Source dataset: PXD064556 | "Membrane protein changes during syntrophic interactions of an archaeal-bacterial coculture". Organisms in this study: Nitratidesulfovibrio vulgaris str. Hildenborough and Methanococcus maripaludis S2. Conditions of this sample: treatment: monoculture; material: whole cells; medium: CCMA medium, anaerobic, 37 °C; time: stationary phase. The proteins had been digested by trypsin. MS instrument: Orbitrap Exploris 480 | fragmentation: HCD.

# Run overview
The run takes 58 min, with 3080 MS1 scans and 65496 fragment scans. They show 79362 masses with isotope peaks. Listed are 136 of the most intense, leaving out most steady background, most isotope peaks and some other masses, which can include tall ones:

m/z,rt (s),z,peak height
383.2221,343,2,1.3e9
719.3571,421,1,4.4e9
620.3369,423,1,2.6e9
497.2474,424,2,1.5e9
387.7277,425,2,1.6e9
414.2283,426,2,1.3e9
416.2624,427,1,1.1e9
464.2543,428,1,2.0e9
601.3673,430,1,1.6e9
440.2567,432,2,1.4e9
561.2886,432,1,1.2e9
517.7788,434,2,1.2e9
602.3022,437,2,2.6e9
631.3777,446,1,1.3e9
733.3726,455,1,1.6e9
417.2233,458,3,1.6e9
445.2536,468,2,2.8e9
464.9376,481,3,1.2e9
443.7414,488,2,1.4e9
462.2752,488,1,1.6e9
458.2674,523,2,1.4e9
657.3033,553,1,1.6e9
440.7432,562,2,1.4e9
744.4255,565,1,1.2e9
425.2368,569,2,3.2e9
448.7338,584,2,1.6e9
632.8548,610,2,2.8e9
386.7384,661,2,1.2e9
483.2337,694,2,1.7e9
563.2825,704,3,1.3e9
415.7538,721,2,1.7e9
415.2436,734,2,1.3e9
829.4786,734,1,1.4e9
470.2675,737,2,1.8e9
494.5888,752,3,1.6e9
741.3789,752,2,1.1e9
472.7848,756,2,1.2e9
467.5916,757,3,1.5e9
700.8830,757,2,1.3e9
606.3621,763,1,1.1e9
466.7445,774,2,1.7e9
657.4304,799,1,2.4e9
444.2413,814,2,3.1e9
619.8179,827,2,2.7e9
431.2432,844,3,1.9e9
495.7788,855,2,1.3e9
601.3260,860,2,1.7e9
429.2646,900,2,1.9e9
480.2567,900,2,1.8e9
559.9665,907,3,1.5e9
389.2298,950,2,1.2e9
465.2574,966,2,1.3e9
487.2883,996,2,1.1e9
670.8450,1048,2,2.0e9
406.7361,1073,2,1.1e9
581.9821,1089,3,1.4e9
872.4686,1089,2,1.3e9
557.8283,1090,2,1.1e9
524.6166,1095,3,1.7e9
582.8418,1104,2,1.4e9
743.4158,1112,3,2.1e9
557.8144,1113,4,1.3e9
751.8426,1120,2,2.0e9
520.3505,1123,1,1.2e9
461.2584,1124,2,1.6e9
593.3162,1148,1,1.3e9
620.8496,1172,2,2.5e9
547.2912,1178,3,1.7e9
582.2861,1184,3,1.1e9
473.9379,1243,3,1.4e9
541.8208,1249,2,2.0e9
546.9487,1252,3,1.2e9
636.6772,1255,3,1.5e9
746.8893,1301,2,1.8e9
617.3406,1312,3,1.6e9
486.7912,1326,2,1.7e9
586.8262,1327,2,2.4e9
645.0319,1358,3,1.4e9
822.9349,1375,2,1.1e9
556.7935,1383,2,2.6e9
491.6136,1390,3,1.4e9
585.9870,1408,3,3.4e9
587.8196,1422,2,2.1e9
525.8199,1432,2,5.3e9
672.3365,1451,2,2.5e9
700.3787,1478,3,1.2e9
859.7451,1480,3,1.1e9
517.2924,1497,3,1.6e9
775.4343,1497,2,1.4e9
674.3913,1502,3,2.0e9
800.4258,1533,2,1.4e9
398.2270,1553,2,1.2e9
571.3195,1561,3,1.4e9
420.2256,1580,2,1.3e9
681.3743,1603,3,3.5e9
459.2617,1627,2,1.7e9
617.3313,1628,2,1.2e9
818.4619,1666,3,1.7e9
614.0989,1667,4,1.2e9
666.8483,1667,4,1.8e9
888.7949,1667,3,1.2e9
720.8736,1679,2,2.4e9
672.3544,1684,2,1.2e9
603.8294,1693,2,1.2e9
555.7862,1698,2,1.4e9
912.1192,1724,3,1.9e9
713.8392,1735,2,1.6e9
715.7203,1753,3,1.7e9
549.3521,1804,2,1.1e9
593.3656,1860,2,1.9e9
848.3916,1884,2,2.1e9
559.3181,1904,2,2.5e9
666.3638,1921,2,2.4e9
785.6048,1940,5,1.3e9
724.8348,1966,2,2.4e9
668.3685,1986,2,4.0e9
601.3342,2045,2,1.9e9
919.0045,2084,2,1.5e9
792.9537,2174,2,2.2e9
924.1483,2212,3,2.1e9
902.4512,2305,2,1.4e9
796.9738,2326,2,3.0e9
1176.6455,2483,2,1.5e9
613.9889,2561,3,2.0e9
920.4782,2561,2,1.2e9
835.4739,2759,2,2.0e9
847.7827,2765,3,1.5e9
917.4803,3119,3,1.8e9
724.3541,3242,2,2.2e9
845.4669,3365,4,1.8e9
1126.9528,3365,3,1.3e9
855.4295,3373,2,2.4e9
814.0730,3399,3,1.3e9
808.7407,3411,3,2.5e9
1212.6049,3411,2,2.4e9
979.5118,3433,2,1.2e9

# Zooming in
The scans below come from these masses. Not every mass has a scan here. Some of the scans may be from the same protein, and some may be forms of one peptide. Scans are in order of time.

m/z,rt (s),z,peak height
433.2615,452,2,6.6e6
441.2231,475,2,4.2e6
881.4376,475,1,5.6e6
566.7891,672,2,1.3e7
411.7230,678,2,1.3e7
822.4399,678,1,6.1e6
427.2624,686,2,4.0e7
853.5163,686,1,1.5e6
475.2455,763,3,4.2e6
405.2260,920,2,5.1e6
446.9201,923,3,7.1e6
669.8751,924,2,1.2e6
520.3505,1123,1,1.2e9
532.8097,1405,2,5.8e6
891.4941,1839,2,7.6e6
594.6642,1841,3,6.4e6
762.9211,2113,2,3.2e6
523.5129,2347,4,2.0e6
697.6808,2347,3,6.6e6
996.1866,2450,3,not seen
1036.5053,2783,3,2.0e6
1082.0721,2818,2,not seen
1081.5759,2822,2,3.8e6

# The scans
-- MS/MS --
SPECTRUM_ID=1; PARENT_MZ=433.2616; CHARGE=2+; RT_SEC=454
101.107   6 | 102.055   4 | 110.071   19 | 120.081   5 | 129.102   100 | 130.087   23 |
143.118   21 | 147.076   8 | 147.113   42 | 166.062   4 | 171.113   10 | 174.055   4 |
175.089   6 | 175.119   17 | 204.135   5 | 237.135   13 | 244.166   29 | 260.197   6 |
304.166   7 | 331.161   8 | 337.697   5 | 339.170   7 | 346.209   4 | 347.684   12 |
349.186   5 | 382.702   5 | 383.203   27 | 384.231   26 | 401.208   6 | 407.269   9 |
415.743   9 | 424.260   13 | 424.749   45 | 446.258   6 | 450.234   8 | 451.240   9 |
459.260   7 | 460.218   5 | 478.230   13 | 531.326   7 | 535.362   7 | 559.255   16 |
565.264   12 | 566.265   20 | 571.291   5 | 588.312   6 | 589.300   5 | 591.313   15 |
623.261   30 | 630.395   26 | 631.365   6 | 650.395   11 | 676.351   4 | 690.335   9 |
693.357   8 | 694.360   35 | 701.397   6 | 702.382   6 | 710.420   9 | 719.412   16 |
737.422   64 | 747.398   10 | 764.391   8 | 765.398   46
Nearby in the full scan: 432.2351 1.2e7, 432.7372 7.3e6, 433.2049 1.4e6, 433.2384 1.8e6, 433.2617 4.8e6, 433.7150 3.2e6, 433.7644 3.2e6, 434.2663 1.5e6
Peak identities:
y1-H2O	129.102
y6	737.422
prec-NH3^2	424.749
y1	147.113
y1-NH3	130.087
b6	719.412
int SDKF	478.230
prec-H2O^2	424.260
y5	650.395
y3	407.269
b3	331.161
y4	535.362
b4	459.260
y2	260.197
b6-H2O	701.397
b5-H2O	588.312
a1	101.107
b6-NH3	702.382
b5-NH3	589.300
Imm-F	120.081
Ranking: {"KSDKFLK": 0.99}

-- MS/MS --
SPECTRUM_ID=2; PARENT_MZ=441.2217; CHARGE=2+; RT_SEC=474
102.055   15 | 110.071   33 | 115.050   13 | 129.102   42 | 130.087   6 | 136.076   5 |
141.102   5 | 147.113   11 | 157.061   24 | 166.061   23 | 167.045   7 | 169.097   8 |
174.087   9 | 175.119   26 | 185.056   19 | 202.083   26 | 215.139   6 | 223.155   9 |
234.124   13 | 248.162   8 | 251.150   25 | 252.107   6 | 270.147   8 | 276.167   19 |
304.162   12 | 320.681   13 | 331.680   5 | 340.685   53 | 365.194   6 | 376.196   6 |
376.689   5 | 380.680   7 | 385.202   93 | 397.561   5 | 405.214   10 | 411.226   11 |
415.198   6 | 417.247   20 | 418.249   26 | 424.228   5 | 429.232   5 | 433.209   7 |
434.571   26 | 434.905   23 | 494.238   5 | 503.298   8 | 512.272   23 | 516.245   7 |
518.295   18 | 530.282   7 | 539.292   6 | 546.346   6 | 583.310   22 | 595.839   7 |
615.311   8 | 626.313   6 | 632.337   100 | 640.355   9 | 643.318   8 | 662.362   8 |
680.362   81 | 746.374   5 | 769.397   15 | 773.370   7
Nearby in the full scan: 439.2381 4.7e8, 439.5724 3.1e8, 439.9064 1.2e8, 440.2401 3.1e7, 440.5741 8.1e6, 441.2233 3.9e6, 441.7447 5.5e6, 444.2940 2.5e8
Peak identities:
y6	680.362
y6^2	340.685
y1-H2O	129.102
b2	202.083
y4	512.272
y5	583.310
b2-NH3	185.056
y1	147.113
y3	411.226
a2	174.087
y2	248.162
int PAT	270.147
int PATY	433.209
y1-NH3	130.087
y6-H2O^2	331.680
Imm-Y	136.076
Ranking: {"SNPATYTK": 0.99}
Likely interfering peptide: IHNLETR (2+, m/z 441.74): y1 175.119, b2 251.150, y2 276.167, b3 365.194, y4 518.295, y5 632.337, y6 769.397

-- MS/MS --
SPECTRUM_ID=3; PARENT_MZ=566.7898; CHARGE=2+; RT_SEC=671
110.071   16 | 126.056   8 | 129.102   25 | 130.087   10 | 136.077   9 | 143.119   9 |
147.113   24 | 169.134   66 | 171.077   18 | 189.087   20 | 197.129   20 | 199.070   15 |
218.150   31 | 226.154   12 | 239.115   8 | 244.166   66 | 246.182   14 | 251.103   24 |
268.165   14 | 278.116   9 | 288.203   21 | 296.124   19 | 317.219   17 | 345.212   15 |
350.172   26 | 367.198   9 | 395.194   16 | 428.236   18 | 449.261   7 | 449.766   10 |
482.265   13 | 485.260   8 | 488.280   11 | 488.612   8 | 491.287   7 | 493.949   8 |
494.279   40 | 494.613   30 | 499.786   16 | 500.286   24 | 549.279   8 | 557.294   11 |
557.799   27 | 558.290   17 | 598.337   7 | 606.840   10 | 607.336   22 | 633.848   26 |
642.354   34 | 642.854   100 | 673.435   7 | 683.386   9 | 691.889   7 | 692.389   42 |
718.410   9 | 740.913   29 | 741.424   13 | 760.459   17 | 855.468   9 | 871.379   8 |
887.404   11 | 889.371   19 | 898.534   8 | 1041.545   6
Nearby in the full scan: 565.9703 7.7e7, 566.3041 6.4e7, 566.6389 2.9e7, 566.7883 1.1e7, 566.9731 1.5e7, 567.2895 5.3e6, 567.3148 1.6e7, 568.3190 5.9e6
Peak identities:
y1-H2O	129.102
y1	147.113
y7^2	428.236
Imm-H	110.071
y2	246.182
b7	887.404
y1-NH3	130.087
y6	718.410
b2	278.116
y7	855.468
Imm-Y	136.077
y8^2	485.260
Ranking: {"YNHETLEVK": 0.90}

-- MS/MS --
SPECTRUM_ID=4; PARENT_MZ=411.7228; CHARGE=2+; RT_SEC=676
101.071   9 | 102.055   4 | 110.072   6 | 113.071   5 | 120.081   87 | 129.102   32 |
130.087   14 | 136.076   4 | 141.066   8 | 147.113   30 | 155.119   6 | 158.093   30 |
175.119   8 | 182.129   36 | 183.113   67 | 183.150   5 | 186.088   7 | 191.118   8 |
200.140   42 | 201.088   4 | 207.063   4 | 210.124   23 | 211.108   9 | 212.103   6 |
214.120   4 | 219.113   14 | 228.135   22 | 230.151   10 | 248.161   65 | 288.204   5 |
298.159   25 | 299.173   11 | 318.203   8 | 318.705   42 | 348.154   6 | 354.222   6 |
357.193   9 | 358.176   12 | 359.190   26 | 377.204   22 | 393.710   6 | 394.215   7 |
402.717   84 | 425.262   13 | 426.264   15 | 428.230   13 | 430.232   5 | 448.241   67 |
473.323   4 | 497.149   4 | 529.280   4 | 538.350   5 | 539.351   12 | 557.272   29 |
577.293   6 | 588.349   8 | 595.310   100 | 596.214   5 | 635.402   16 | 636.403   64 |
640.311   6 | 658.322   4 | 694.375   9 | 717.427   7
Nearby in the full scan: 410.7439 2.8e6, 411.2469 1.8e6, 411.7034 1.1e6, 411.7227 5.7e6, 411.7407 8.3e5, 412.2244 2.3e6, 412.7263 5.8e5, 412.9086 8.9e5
Peak identities:
y5	595.310
Imm-F	120.081
prec-H2O^2	402.717
y4	448.241
y2	248.161
a2	200.140
y1-H2O	129.102
y1	147.113
b5-H2O	557.272
y3-H2O	359.190
y5^2	298.159
b2-H2O	210.124
b2	228.135
y3	377.204
y1-NH3	130.087
int FA	219.113
b4-H2O	428.230
b3-NH3	358.176
y2-H2O	230.151
y6	694.375
b3-H2O	357.193
a1	101.071
b2-NH3	211.108
int FA-CO	191.118
int FAE	348.154
y4-H2O	430.232
int AE	201.088
b6-H2O	658.322
Imm-E	102.055
Ranking: {"QVFAETK": 0.99}

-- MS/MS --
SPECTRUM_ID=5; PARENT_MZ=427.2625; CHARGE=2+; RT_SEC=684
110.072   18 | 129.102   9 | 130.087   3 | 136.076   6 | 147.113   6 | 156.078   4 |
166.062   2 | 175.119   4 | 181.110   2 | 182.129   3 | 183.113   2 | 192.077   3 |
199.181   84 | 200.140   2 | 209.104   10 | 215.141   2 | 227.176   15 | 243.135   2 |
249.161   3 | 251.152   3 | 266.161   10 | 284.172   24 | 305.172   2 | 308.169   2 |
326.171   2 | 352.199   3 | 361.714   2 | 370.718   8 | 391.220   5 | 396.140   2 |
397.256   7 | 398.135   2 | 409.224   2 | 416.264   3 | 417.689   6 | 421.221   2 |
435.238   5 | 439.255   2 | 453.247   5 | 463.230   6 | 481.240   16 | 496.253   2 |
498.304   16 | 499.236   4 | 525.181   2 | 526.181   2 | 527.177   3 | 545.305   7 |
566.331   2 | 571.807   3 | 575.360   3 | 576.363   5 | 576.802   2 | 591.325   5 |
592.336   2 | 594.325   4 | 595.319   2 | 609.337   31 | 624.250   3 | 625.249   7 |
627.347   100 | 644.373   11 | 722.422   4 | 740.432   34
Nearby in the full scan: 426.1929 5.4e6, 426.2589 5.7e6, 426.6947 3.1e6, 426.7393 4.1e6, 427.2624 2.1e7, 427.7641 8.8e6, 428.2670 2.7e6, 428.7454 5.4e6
Peak identities:
y5	627.347
a2	199.181
y6	740.432
y5-H2O	609.337
y2	284.172
Imm-H	110.072
y4	498.304
int ETLH	481.240
b2	227.176
y2-H2O	266.161
y1-H2O	129.102
y6^2	370.718
y3	397.256
y1	147.113
y6-H2O	722.422
int LH	251.152
int TLH	352.199
y1-NH3	130.087
int IE	243.135
y5-H2O^2	305.172
y6-H2O^2	361.714
int TL	215.141
b4-H2O	439.255
Ranking: {"LIETLHK": 0.99}

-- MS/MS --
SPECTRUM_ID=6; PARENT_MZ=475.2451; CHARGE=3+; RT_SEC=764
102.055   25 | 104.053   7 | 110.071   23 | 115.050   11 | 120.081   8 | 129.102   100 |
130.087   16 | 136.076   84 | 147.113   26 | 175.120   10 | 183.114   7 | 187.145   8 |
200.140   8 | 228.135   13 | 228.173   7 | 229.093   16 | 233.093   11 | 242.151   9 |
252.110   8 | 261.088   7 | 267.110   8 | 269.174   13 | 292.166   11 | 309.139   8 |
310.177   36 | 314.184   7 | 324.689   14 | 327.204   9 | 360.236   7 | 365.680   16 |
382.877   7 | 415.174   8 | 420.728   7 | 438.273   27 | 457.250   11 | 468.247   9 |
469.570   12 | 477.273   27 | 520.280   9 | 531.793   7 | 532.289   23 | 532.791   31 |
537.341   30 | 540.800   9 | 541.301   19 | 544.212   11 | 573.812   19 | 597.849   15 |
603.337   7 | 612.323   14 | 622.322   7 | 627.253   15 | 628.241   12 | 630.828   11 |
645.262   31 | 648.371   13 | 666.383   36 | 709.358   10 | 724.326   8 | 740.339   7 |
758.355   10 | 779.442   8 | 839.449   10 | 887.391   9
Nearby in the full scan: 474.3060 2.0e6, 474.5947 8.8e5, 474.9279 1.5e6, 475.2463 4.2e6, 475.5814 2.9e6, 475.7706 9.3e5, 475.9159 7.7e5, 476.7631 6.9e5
Relative to scan 3, this peptide measures about 291.15 Da heavier. Recurring here: scan 3's b7 and y1. Moved by the same mass, divided by the ion's charge: that scan's y2 to 537.341 (y4 here), y7^2 to 573.812 (y9^2 here), y8^2 to 630.828 (y10^2 here).
Peak identities:
y1-H2O	129.102
Imm-Y	136.076
y2	310.177
y5	666.383
b5	645.262
y4	537.341
y3	438.273
y1	147.113
Imm-E	102.055
Imm-H	110.071
y9^2	573.812
y1-NH3	130.087
b5-H2O	627.253
y5-H2O^2	324.689
y4^2	269.174
y5-H2O	648.371
b5-NH3	628.241
prec-NH3^3	469.570
b4	544.212
y2-H2O	292.166
y10^2	630.828
b6	758.355
b7	887.391
int EVKY	520.280
b3	415.174
int HE	267.110
int NH	252.110
b2-NH3	261.088
y10-NH3^2	622.322
b6-H2O	740.339
y9^3	382.877
int VK	228.173
Ranking: {"YNHETLEVKYK": 0.99}

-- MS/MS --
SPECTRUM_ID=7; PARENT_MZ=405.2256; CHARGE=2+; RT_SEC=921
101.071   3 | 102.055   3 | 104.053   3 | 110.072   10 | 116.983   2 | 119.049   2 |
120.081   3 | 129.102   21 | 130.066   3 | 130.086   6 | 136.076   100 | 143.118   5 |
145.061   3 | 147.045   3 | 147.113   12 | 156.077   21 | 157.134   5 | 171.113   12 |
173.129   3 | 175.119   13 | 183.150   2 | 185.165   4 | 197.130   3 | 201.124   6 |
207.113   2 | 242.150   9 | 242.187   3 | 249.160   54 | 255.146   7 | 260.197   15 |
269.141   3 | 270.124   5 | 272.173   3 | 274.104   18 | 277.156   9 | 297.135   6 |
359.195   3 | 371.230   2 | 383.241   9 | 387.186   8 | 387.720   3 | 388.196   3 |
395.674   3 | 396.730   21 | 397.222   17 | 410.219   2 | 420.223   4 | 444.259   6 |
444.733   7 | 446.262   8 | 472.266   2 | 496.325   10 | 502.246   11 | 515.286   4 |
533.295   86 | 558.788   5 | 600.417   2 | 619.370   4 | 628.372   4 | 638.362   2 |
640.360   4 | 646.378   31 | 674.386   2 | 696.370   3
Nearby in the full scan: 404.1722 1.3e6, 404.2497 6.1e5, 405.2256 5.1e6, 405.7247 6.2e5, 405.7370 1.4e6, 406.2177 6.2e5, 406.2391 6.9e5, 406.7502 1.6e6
Peak identities:
Imm-Y	136.076
y5	533.295
a2	249.160
y6	646.378
y1-H2O	129.102
int SGE	274.104
y2	260.197
y1	147.113
b2	277.156
y4	446.262
int LSGE	387.186
int LS	201.124
y1-NH3	130.086
y6-H2O	628.372
y5-H2O	515.286
y2-H2O	242.187
int LS-CO	173.129
int SG	145.061
Imm-E	102.055
y3-H2O	371.230
Ranking: {"YLSGELK": 0.85}

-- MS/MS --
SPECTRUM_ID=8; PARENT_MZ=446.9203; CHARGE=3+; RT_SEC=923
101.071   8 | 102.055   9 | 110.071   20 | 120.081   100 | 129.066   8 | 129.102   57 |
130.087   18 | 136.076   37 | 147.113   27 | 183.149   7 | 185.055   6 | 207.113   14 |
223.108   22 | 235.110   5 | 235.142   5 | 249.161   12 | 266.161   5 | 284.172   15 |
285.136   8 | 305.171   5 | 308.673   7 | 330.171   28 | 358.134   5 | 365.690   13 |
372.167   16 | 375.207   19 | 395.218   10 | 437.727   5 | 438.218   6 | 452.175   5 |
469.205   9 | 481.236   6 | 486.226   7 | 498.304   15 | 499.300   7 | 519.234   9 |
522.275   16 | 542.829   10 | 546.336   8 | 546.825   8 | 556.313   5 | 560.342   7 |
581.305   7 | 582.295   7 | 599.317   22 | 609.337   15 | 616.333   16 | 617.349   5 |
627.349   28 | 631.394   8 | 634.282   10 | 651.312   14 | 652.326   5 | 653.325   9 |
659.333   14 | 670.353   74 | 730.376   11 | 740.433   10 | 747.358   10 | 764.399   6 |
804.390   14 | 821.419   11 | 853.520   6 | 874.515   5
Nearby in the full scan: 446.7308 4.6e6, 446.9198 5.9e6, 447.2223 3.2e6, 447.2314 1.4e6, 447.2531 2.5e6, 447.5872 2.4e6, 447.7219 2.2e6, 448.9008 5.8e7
Relative to scan 5, the neutral mass is about 485.23 Da heavier. The peaks in common include scan 5's y1, y2, y4, y5 and y6.
Peak identities:
y1-H2O	129.102
y5	627.349
y1	147.113
b5	599.317
Imm-H	110.071
y1-NH3	130.087
y2	284.172
y5-H2O	609.337
y4	498.304
y6	740.433
b4-NH3	469.205
Imm-E	102.055
y9-NH3^2	546.825
Imm-Q	101.071
y9-H2O^2	546.336
b5-NH3	582.295
b4	486.226
b5-H2O	581.305
y7	853.520
y2-H2O	266.161
y5-H2O^2	305.171
b4-NH3^2	235.110
b3	358.134
Ranking: {"DNQKLIETLHK": 0.99}
Likely interfering peptide: YAHFPMK (2+, m/z 447.22): b3 372.167, y3 375.207, b4 519.234, y4 522.275, y5 659.333, y6 730.376

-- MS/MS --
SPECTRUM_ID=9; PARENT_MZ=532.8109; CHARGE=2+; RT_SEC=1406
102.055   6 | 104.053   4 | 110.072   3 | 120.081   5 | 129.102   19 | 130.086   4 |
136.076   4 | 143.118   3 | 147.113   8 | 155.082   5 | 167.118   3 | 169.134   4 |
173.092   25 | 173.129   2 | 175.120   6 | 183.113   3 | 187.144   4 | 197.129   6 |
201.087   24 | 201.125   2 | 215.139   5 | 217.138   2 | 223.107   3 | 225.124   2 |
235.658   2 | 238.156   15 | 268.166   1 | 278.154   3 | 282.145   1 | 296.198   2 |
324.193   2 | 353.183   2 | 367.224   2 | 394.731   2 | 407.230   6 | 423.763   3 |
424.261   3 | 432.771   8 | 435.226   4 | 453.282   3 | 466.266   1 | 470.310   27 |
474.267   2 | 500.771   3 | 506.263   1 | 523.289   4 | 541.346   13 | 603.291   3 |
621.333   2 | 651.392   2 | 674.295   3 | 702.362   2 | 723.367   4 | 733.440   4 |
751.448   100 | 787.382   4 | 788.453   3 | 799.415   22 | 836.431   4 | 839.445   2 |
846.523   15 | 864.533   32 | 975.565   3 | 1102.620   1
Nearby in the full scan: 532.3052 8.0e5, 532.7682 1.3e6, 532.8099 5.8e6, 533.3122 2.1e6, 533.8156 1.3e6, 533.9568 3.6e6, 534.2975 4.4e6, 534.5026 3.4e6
Peak identities: none
Ranking: unidentified

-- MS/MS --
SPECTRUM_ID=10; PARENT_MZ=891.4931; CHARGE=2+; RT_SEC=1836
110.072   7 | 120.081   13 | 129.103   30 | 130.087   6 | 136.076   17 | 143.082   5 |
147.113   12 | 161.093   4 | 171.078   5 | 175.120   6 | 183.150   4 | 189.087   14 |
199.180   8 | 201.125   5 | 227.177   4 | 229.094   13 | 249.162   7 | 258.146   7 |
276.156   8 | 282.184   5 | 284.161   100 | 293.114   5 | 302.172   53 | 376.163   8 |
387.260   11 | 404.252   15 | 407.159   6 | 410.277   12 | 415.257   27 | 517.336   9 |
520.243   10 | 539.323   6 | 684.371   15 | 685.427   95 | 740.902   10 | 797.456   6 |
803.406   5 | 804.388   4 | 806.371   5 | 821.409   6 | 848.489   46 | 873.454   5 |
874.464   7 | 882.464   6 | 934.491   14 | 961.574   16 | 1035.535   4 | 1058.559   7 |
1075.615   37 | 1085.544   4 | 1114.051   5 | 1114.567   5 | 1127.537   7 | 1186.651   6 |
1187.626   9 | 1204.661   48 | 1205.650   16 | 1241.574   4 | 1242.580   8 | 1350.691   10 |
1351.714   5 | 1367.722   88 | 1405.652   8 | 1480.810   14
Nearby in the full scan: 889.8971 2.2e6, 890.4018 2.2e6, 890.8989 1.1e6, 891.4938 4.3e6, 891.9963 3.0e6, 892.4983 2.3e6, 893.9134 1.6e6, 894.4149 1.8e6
Peak identities:
b3-H2O	284.161
y6	685.427
y11	1367.722
b3	302.172
y10	1204.661
y7	848.489
y9	1075.615
y1-H2O	129.103
b4	415.257
Imm-Y	136.076
y8	961.574
y3	404.252
y11^2	684.371
y12	1480.810
b2	189.087
b8	934.491
int PALK	410.277
y1	147.113
a4	387.260
int IYEN	520.243
y11-NH3	1350.691
y12^2	740.902
y10-NH3	1187.626
y4	517.336
int LI-CO	199.180
y2	276.156
y2-H2O	258.146
int PALKE	539.323
y10-H2O	1186.651
y1-NH3	130.087
b7	821.409
int YEN	407.159
y13^2	797.456
int YE	293.114
b2-H2O	171.078
int PAL	282.184
a2	161.093
int LI	227.177
Ranking: {"STLIYENLYPALKEK": 0.99}

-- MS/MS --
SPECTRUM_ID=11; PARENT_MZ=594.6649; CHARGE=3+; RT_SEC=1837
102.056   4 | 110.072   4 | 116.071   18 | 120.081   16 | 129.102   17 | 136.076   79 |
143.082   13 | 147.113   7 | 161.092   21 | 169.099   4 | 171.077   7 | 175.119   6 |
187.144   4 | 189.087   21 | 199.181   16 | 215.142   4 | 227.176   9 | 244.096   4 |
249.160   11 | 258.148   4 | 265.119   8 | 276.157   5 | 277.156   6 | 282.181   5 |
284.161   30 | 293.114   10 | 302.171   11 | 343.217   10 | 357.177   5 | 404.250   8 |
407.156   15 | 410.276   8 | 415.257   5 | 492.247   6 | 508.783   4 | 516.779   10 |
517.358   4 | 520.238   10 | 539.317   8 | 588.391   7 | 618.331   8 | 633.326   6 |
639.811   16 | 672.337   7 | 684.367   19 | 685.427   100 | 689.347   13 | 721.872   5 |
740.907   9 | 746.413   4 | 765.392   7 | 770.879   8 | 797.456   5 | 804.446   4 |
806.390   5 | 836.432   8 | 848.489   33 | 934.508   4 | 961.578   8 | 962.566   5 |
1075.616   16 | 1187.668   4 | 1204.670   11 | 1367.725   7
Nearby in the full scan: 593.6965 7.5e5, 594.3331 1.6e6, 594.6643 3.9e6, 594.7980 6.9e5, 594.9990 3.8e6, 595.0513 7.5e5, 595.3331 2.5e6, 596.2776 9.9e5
The same neutral mass as scan 10, in a different charge state and at about the same time. The peaks in common include that scan's y7, y8, y9, y10, y11, y11^2, y12^2 and y13^2.
Peak identities:
y6	685.427
Imm-Y	136.076
y7	848.489
b3-H2O	284.161
b2	189.087
a2	161.092
y11^2	684.367
y1-H2O	129.102
int LI-CO	199.181
y9	1075.616
int YEN	407.156
b6-H2O	689.347
y10	1204.670
b3	302.171
int IY-CO	249.160
int IYEN	520.238
y6^2	343.217
int YE	293.114
int LI	227.176
y12^2	740.907
y8	961.578
int PALK	410.276
int YE-CO	265.119
int PALKE	539.317
y3	404.250
y11	1367.725
y1	147.113
b2-H2O	171.077
int IY	277.156
int PAL	282.181
y13^2	797.456
y2	276.157
b4	415.257
int ENL	357.177
int TL-CO	187.144
int PA	169.099
Imm-E	102.056
y2-H2O	258.148
int TL	215.142
int EN	244.096
Ranking: {"STLIYENLYPALKEK": 0.99}

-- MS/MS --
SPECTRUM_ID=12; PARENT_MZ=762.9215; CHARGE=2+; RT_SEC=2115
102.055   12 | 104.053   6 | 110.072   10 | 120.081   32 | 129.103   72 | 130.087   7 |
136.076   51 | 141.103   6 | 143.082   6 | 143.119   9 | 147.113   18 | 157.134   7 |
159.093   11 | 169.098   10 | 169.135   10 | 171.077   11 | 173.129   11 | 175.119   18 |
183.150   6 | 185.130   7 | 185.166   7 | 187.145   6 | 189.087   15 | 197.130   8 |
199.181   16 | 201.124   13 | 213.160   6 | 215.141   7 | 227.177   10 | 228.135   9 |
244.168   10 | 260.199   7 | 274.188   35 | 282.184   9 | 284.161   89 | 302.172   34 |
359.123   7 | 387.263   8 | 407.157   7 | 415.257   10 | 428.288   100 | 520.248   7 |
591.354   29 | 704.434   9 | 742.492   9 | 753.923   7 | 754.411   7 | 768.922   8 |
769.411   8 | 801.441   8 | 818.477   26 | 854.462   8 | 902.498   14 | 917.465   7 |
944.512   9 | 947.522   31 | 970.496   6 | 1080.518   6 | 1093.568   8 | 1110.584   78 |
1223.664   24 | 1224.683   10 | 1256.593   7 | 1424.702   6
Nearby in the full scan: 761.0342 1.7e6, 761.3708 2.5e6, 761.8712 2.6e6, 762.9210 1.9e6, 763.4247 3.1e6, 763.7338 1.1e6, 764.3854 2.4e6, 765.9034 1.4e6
Relative to scan 10, the neutral mass is about 257.14 Da lighter. The peaks in common include scan 10's b2, b3, b4 and y1. Moved by the same mass: scan 10's y4 to 260.199 (y2 here), y6 to 428.288 (y4 here), y7 to 591.354 (y5 here), y8 to 704.434 (y6 here), y9 to 818.477 (y7 here).
Peak identities:
y4	428.288
b3-H2O	284.161
y9	1110.584
y1-H2O	129.103
Imm-Y	136.076
b3	302.172
y8	947.522
y5	591.354
y7	818.477
y10	1223.664
y1	147.113
int LI-CO	199.181
b2	189.087
Imm-E	102.055
b2-H2O	171.077
b4	415.257
int PA	169.098
int LI	227.177
int PAL	282.184
y6	704.434
int NL	228.135
int TL-H2O	197.130
y9-NH3	1093.568
a4	387.263
y2	260.199
prec-H2O^2	753.923
int TL	215.141
prec-NH3^2	754.411
int AL-CO	157.134
int YEN	407.157
b8-NH3	917.465
y1-NH3	130.087
int AL	185.130
int PA-CO	141.103
b9-NH3	1080.518
int TL-CO	187.145
Ranking: {"STLIYENLYPALK": 0.99}

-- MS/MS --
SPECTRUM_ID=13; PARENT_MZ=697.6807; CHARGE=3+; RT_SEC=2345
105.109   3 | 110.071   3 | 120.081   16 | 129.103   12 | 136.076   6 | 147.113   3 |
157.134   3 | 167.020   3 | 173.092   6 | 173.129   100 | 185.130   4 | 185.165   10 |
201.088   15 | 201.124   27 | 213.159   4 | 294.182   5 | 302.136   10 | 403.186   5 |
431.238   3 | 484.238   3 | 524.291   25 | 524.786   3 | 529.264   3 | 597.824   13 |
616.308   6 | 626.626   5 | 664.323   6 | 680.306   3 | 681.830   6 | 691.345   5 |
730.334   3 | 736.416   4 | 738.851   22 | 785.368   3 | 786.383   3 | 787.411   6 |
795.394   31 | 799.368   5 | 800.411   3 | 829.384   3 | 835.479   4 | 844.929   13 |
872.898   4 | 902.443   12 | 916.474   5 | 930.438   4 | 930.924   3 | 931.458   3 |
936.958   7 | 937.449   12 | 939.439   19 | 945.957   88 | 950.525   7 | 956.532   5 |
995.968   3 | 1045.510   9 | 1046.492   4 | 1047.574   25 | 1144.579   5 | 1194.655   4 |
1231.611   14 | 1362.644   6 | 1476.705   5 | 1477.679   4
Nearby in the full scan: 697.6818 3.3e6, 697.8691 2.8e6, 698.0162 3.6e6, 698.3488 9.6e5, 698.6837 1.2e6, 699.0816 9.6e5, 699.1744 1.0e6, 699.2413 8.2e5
Peak identities:
a2	173.129
y16^2	945.957
y13^2	795.394
b2	201.124
y12^2	738.851
Imm-F	120.081
int EA	201.088
y10	1231.611
y14^2	844.929
y16-NH3^2	937.449
y15^2	902.443
y1-H2O	129.103
int VL-CO	185.165
int SDV	302.136
y8	1045.510
y16-H2O^2	936.958
y11^2	681.830
int EA-CO	173.092
y10^2	616.308
y11	1362.644
b4	403.186
y2	294.182
y12	1476.705
y9	1144.579
y7	916.474
b9-NH3	930.438
int VL	213.159
y1	147.113
y3	431.238
b5-H2O	484.238
y13-H2O^2	786.383
Imm-H	110.071
y12-NH3^2	730.334
Ranking: {"SISDVLNMSVEEAREHFK": 0.99}

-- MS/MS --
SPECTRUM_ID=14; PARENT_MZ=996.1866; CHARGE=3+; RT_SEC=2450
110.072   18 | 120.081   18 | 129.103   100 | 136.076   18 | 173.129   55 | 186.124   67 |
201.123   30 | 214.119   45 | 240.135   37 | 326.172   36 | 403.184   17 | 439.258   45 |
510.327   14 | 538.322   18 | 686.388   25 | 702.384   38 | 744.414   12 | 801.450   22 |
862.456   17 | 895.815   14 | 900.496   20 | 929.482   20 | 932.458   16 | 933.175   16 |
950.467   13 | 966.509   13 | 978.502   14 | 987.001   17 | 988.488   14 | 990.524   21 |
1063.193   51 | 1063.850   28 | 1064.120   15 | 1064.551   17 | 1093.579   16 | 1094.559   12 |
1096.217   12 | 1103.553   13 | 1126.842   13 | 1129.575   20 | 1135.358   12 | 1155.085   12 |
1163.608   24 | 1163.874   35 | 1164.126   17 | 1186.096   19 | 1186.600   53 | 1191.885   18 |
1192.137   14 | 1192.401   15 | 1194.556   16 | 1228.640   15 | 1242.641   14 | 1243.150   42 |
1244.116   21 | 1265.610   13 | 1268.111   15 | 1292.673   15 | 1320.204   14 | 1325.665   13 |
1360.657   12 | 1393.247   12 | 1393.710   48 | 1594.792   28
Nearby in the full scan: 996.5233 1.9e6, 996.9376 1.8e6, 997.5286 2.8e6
Against scan 13, the neutral mass is about 895.52 Da heavier. Recurring here: that scan's b2 and b4. Moved by the same mass, divided by the ion's charge: that scan's y11^2 to 1129.575 (y19^2 here), y12^2 to 1186.600 (y20^2 here), y13^2 to 1243.150 (y21^2 here), y14^2 to 1292.673 (y22^2 here), y16^2 to 1393.710 (y24^2 here).
Peak identities:
y1-H2O	129.103
a2	173.129
y20^2	1186.600
y24^2	1393.710
y21^2	1243.150
int N[+0.9840]IP	326.172
b2	201.123
y6	686.388
y19^2	1129.575
Imm-F	120.081
Imm-H	110.072
b4	403.184
y22^2	1292.673
Ranking: {"SISDVLNMSVEEAREHFKN[+0.9840]IPQISNK": 0.50}

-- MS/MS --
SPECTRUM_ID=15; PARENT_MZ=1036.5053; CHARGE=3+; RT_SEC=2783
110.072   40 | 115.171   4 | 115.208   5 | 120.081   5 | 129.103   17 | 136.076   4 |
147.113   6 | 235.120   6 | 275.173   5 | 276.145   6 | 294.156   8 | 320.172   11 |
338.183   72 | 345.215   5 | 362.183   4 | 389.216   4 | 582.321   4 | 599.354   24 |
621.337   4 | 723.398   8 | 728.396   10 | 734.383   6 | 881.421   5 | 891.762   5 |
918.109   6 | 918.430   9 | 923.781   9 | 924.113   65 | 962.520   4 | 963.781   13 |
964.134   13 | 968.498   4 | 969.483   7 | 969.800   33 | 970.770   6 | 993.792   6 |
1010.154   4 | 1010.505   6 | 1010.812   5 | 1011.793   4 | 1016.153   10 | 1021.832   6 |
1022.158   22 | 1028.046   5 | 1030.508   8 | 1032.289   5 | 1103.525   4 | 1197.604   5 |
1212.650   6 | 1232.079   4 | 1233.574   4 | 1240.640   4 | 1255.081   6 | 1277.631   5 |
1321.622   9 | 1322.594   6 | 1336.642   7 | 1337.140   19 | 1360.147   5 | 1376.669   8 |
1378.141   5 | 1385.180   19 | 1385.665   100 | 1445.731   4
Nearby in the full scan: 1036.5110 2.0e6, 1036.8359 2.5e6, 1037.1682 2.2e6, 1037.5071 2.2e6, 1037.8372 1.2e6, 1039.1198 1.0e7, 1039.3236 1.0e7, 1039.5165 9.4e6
Peak identities: none
Ranking: unknown

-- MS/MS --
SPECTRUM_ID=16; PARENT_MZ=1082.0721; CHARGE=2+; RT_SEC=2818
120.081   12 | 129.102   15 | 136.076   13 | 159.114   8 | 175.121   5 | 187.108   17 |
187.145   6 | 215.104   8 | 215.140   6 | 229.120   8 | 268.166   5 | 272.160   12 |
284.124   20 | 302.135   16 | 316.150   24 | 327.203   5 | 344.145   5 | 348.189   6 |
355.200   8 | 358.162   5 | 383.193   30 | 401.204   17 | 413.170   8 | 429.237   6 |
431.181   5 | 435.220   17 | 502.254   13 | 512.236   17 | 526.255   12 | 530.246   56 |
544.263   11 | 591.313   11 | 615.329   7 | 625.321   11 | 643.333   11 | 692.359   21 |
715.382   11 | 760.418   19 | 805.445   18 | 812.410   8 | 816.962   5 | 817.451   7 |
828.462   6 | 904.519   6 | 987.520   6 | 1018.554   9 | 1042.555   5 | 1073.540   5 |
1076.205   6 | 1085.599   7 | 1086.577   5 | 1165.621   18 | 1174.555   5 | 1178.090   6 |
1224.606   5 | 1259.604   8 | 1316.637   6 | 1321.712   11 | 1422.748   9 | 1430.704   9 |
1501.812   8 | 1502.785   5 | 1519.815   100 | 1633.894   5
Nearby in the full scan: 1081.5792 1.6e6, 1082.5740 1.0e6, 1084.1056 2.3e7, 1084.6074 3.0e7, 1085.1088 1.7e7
Peak identities:
y16	1519.815
b5	530.246
b4-H2O	383.193
int SVE	316.150
y8	692.359
b3-H2O	284.124
y16^2	760.418
y9	805.445
y12	1165.621
a2	187.108
b4	401.204
b5-H2O	512.236
y5	435.220
b3	302.135
y1-H2O	129.102
a5	502.254
int ITG	272.160
Imm-F	120.081
b6-H2O	625.321
y7	591.313
y14	1321.712
b6	643.333
y11	1018.554
y15	1422.748
y16-H2O	1501.812
b2	215.104
int VE	229.120
int PTGV	355.200
y10	904.519
int IT	215.140
int IT-CO	187.145
int SVEI	429.237
y4	348.189
y16-NH3	1502.785
y17^2	816.962
int NVI	327.203
Ranking: {"DVSVEIPTGVFNVITGVSGSGK picked at isotope +1": 0.99}

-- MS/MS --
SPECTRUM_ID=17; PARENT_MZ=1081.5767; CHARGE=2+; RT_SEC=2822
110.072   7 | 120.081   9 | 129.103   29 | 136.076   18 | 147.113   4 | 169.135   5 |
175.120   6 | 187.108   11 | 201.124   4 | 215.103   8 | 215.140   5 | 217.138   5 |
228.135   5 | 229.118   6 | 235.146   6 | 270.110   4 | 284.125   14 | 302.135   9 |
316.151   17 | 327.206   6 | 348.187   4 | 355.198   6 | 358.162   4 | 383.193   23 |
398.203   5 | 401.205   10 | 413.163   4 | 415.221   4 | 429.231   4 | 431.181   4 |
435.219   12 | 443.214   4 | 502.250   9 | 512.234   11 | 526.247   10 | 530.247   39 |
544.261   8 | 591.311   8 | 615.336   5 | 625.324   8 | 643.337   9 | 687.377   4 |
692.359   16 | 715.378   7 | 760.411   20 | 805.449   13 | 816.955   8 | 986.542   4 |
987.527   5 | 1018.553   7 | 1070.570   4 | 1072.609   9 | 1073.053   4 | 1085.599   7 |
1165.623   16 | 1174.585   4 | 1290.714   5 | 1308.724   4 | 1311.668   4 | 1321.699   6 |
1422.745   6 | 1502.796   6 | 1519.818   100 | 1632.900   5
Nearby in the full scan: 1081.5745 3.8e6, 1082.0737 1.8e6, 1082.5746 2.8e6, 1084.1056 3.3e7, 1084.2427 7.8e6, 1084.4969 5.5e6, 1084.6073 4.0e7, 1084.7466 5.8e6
Peak identities:
y16	1519.818
b5	530.247
y1-H2O	129.103
b4-H2O	383.193
y16^2	760.411
int SVE	316.151
y8	692.359
y12	1165.623
b3-H2O	284.125
y9	805.449
y5	435.219
b5-H2O	512.234
a2	187.108
b4	401.205
a5	502.250
Imm-F	120.081
b6	643.337
b3	302.135
b6-H2O	625.324
b2	215.103
y7	591.311
y17^2	816.955
y11	1018.553
int PTGV	355.198
y16-NH3	1502.796
int VE	229.118
int NVI	327.206
y17	1632.900
int IT	215.140
a6	615.336
y4	348.187
int VSVE	415.221
prec-NH3^2	1073.053
int VE-CO	201.124
y1	147.113
Ranking: {"DVSVEIPTGVFNVITGVSGSGK": 0.99}

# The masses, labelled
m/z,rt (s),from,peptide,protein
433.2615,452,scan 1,KSDKFLK,uvrA
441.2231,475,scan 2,SNPATYTK,uvrA
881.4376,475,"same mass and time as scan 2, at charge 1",SNPATYTK,uvrA
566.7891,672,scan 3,YNHETLEVK,uvrA
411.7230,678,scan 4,QVFAETK,uvrA
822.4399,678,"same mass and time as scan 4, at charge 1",QVFAETK,uvrA
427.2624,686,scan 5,LIETLHK,uvrA
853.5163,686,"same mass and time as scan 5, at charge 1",LIETLHK,uvrA
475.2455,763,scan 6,YNHETLEVKYK,uvrA
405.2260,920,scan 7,YLSGELK,uvrA
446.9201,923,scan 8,DNQKLIETLHK,uvrA
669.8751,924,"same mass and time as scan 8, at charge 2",DNQKLIETLHK,uvrA
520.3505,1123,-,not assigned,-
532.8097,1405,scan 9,not assigned,-
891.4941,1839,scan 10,STLIYENLYPALKEK,uvrA
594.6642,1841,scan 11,STLIYENLYPALKEK,uvrA
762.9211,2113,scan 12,STLIYENLYPALK,uvrA
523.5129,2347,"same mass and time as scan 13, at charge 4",SISDVLNMSVEEAREHFK,uvrA
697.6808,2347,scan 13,SISDVLNMSVEEAREHFK,uvrA
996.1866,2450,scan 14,SISDVLNMSVEEAREHFKN[+0.9840]IPQISNK (uncertain),"uvrA, if the peptide is right"
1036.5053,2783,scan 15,not assigned,-
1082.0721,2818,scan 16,DVSVEIPTGVFNVITGVSGSGK picked at isotope +1,uvrA
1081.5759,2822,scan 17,DVSVEIPTGVFNVITGVSGSGK,uvrA

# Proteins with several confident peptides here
- Scans 1, 2, 3, 4, 5, 6, 7, 8, 10, 11, 12, 13, 16 and 17: 12 peptides of UvrABC system protein A (uvrA, Q6LZA0). These scans cover residues 522-532, 590-596, 605-611, 622-658, 707-714, 721-727, 779-789 and 792-809 of its 951 residues. Scan 14 may belong here too.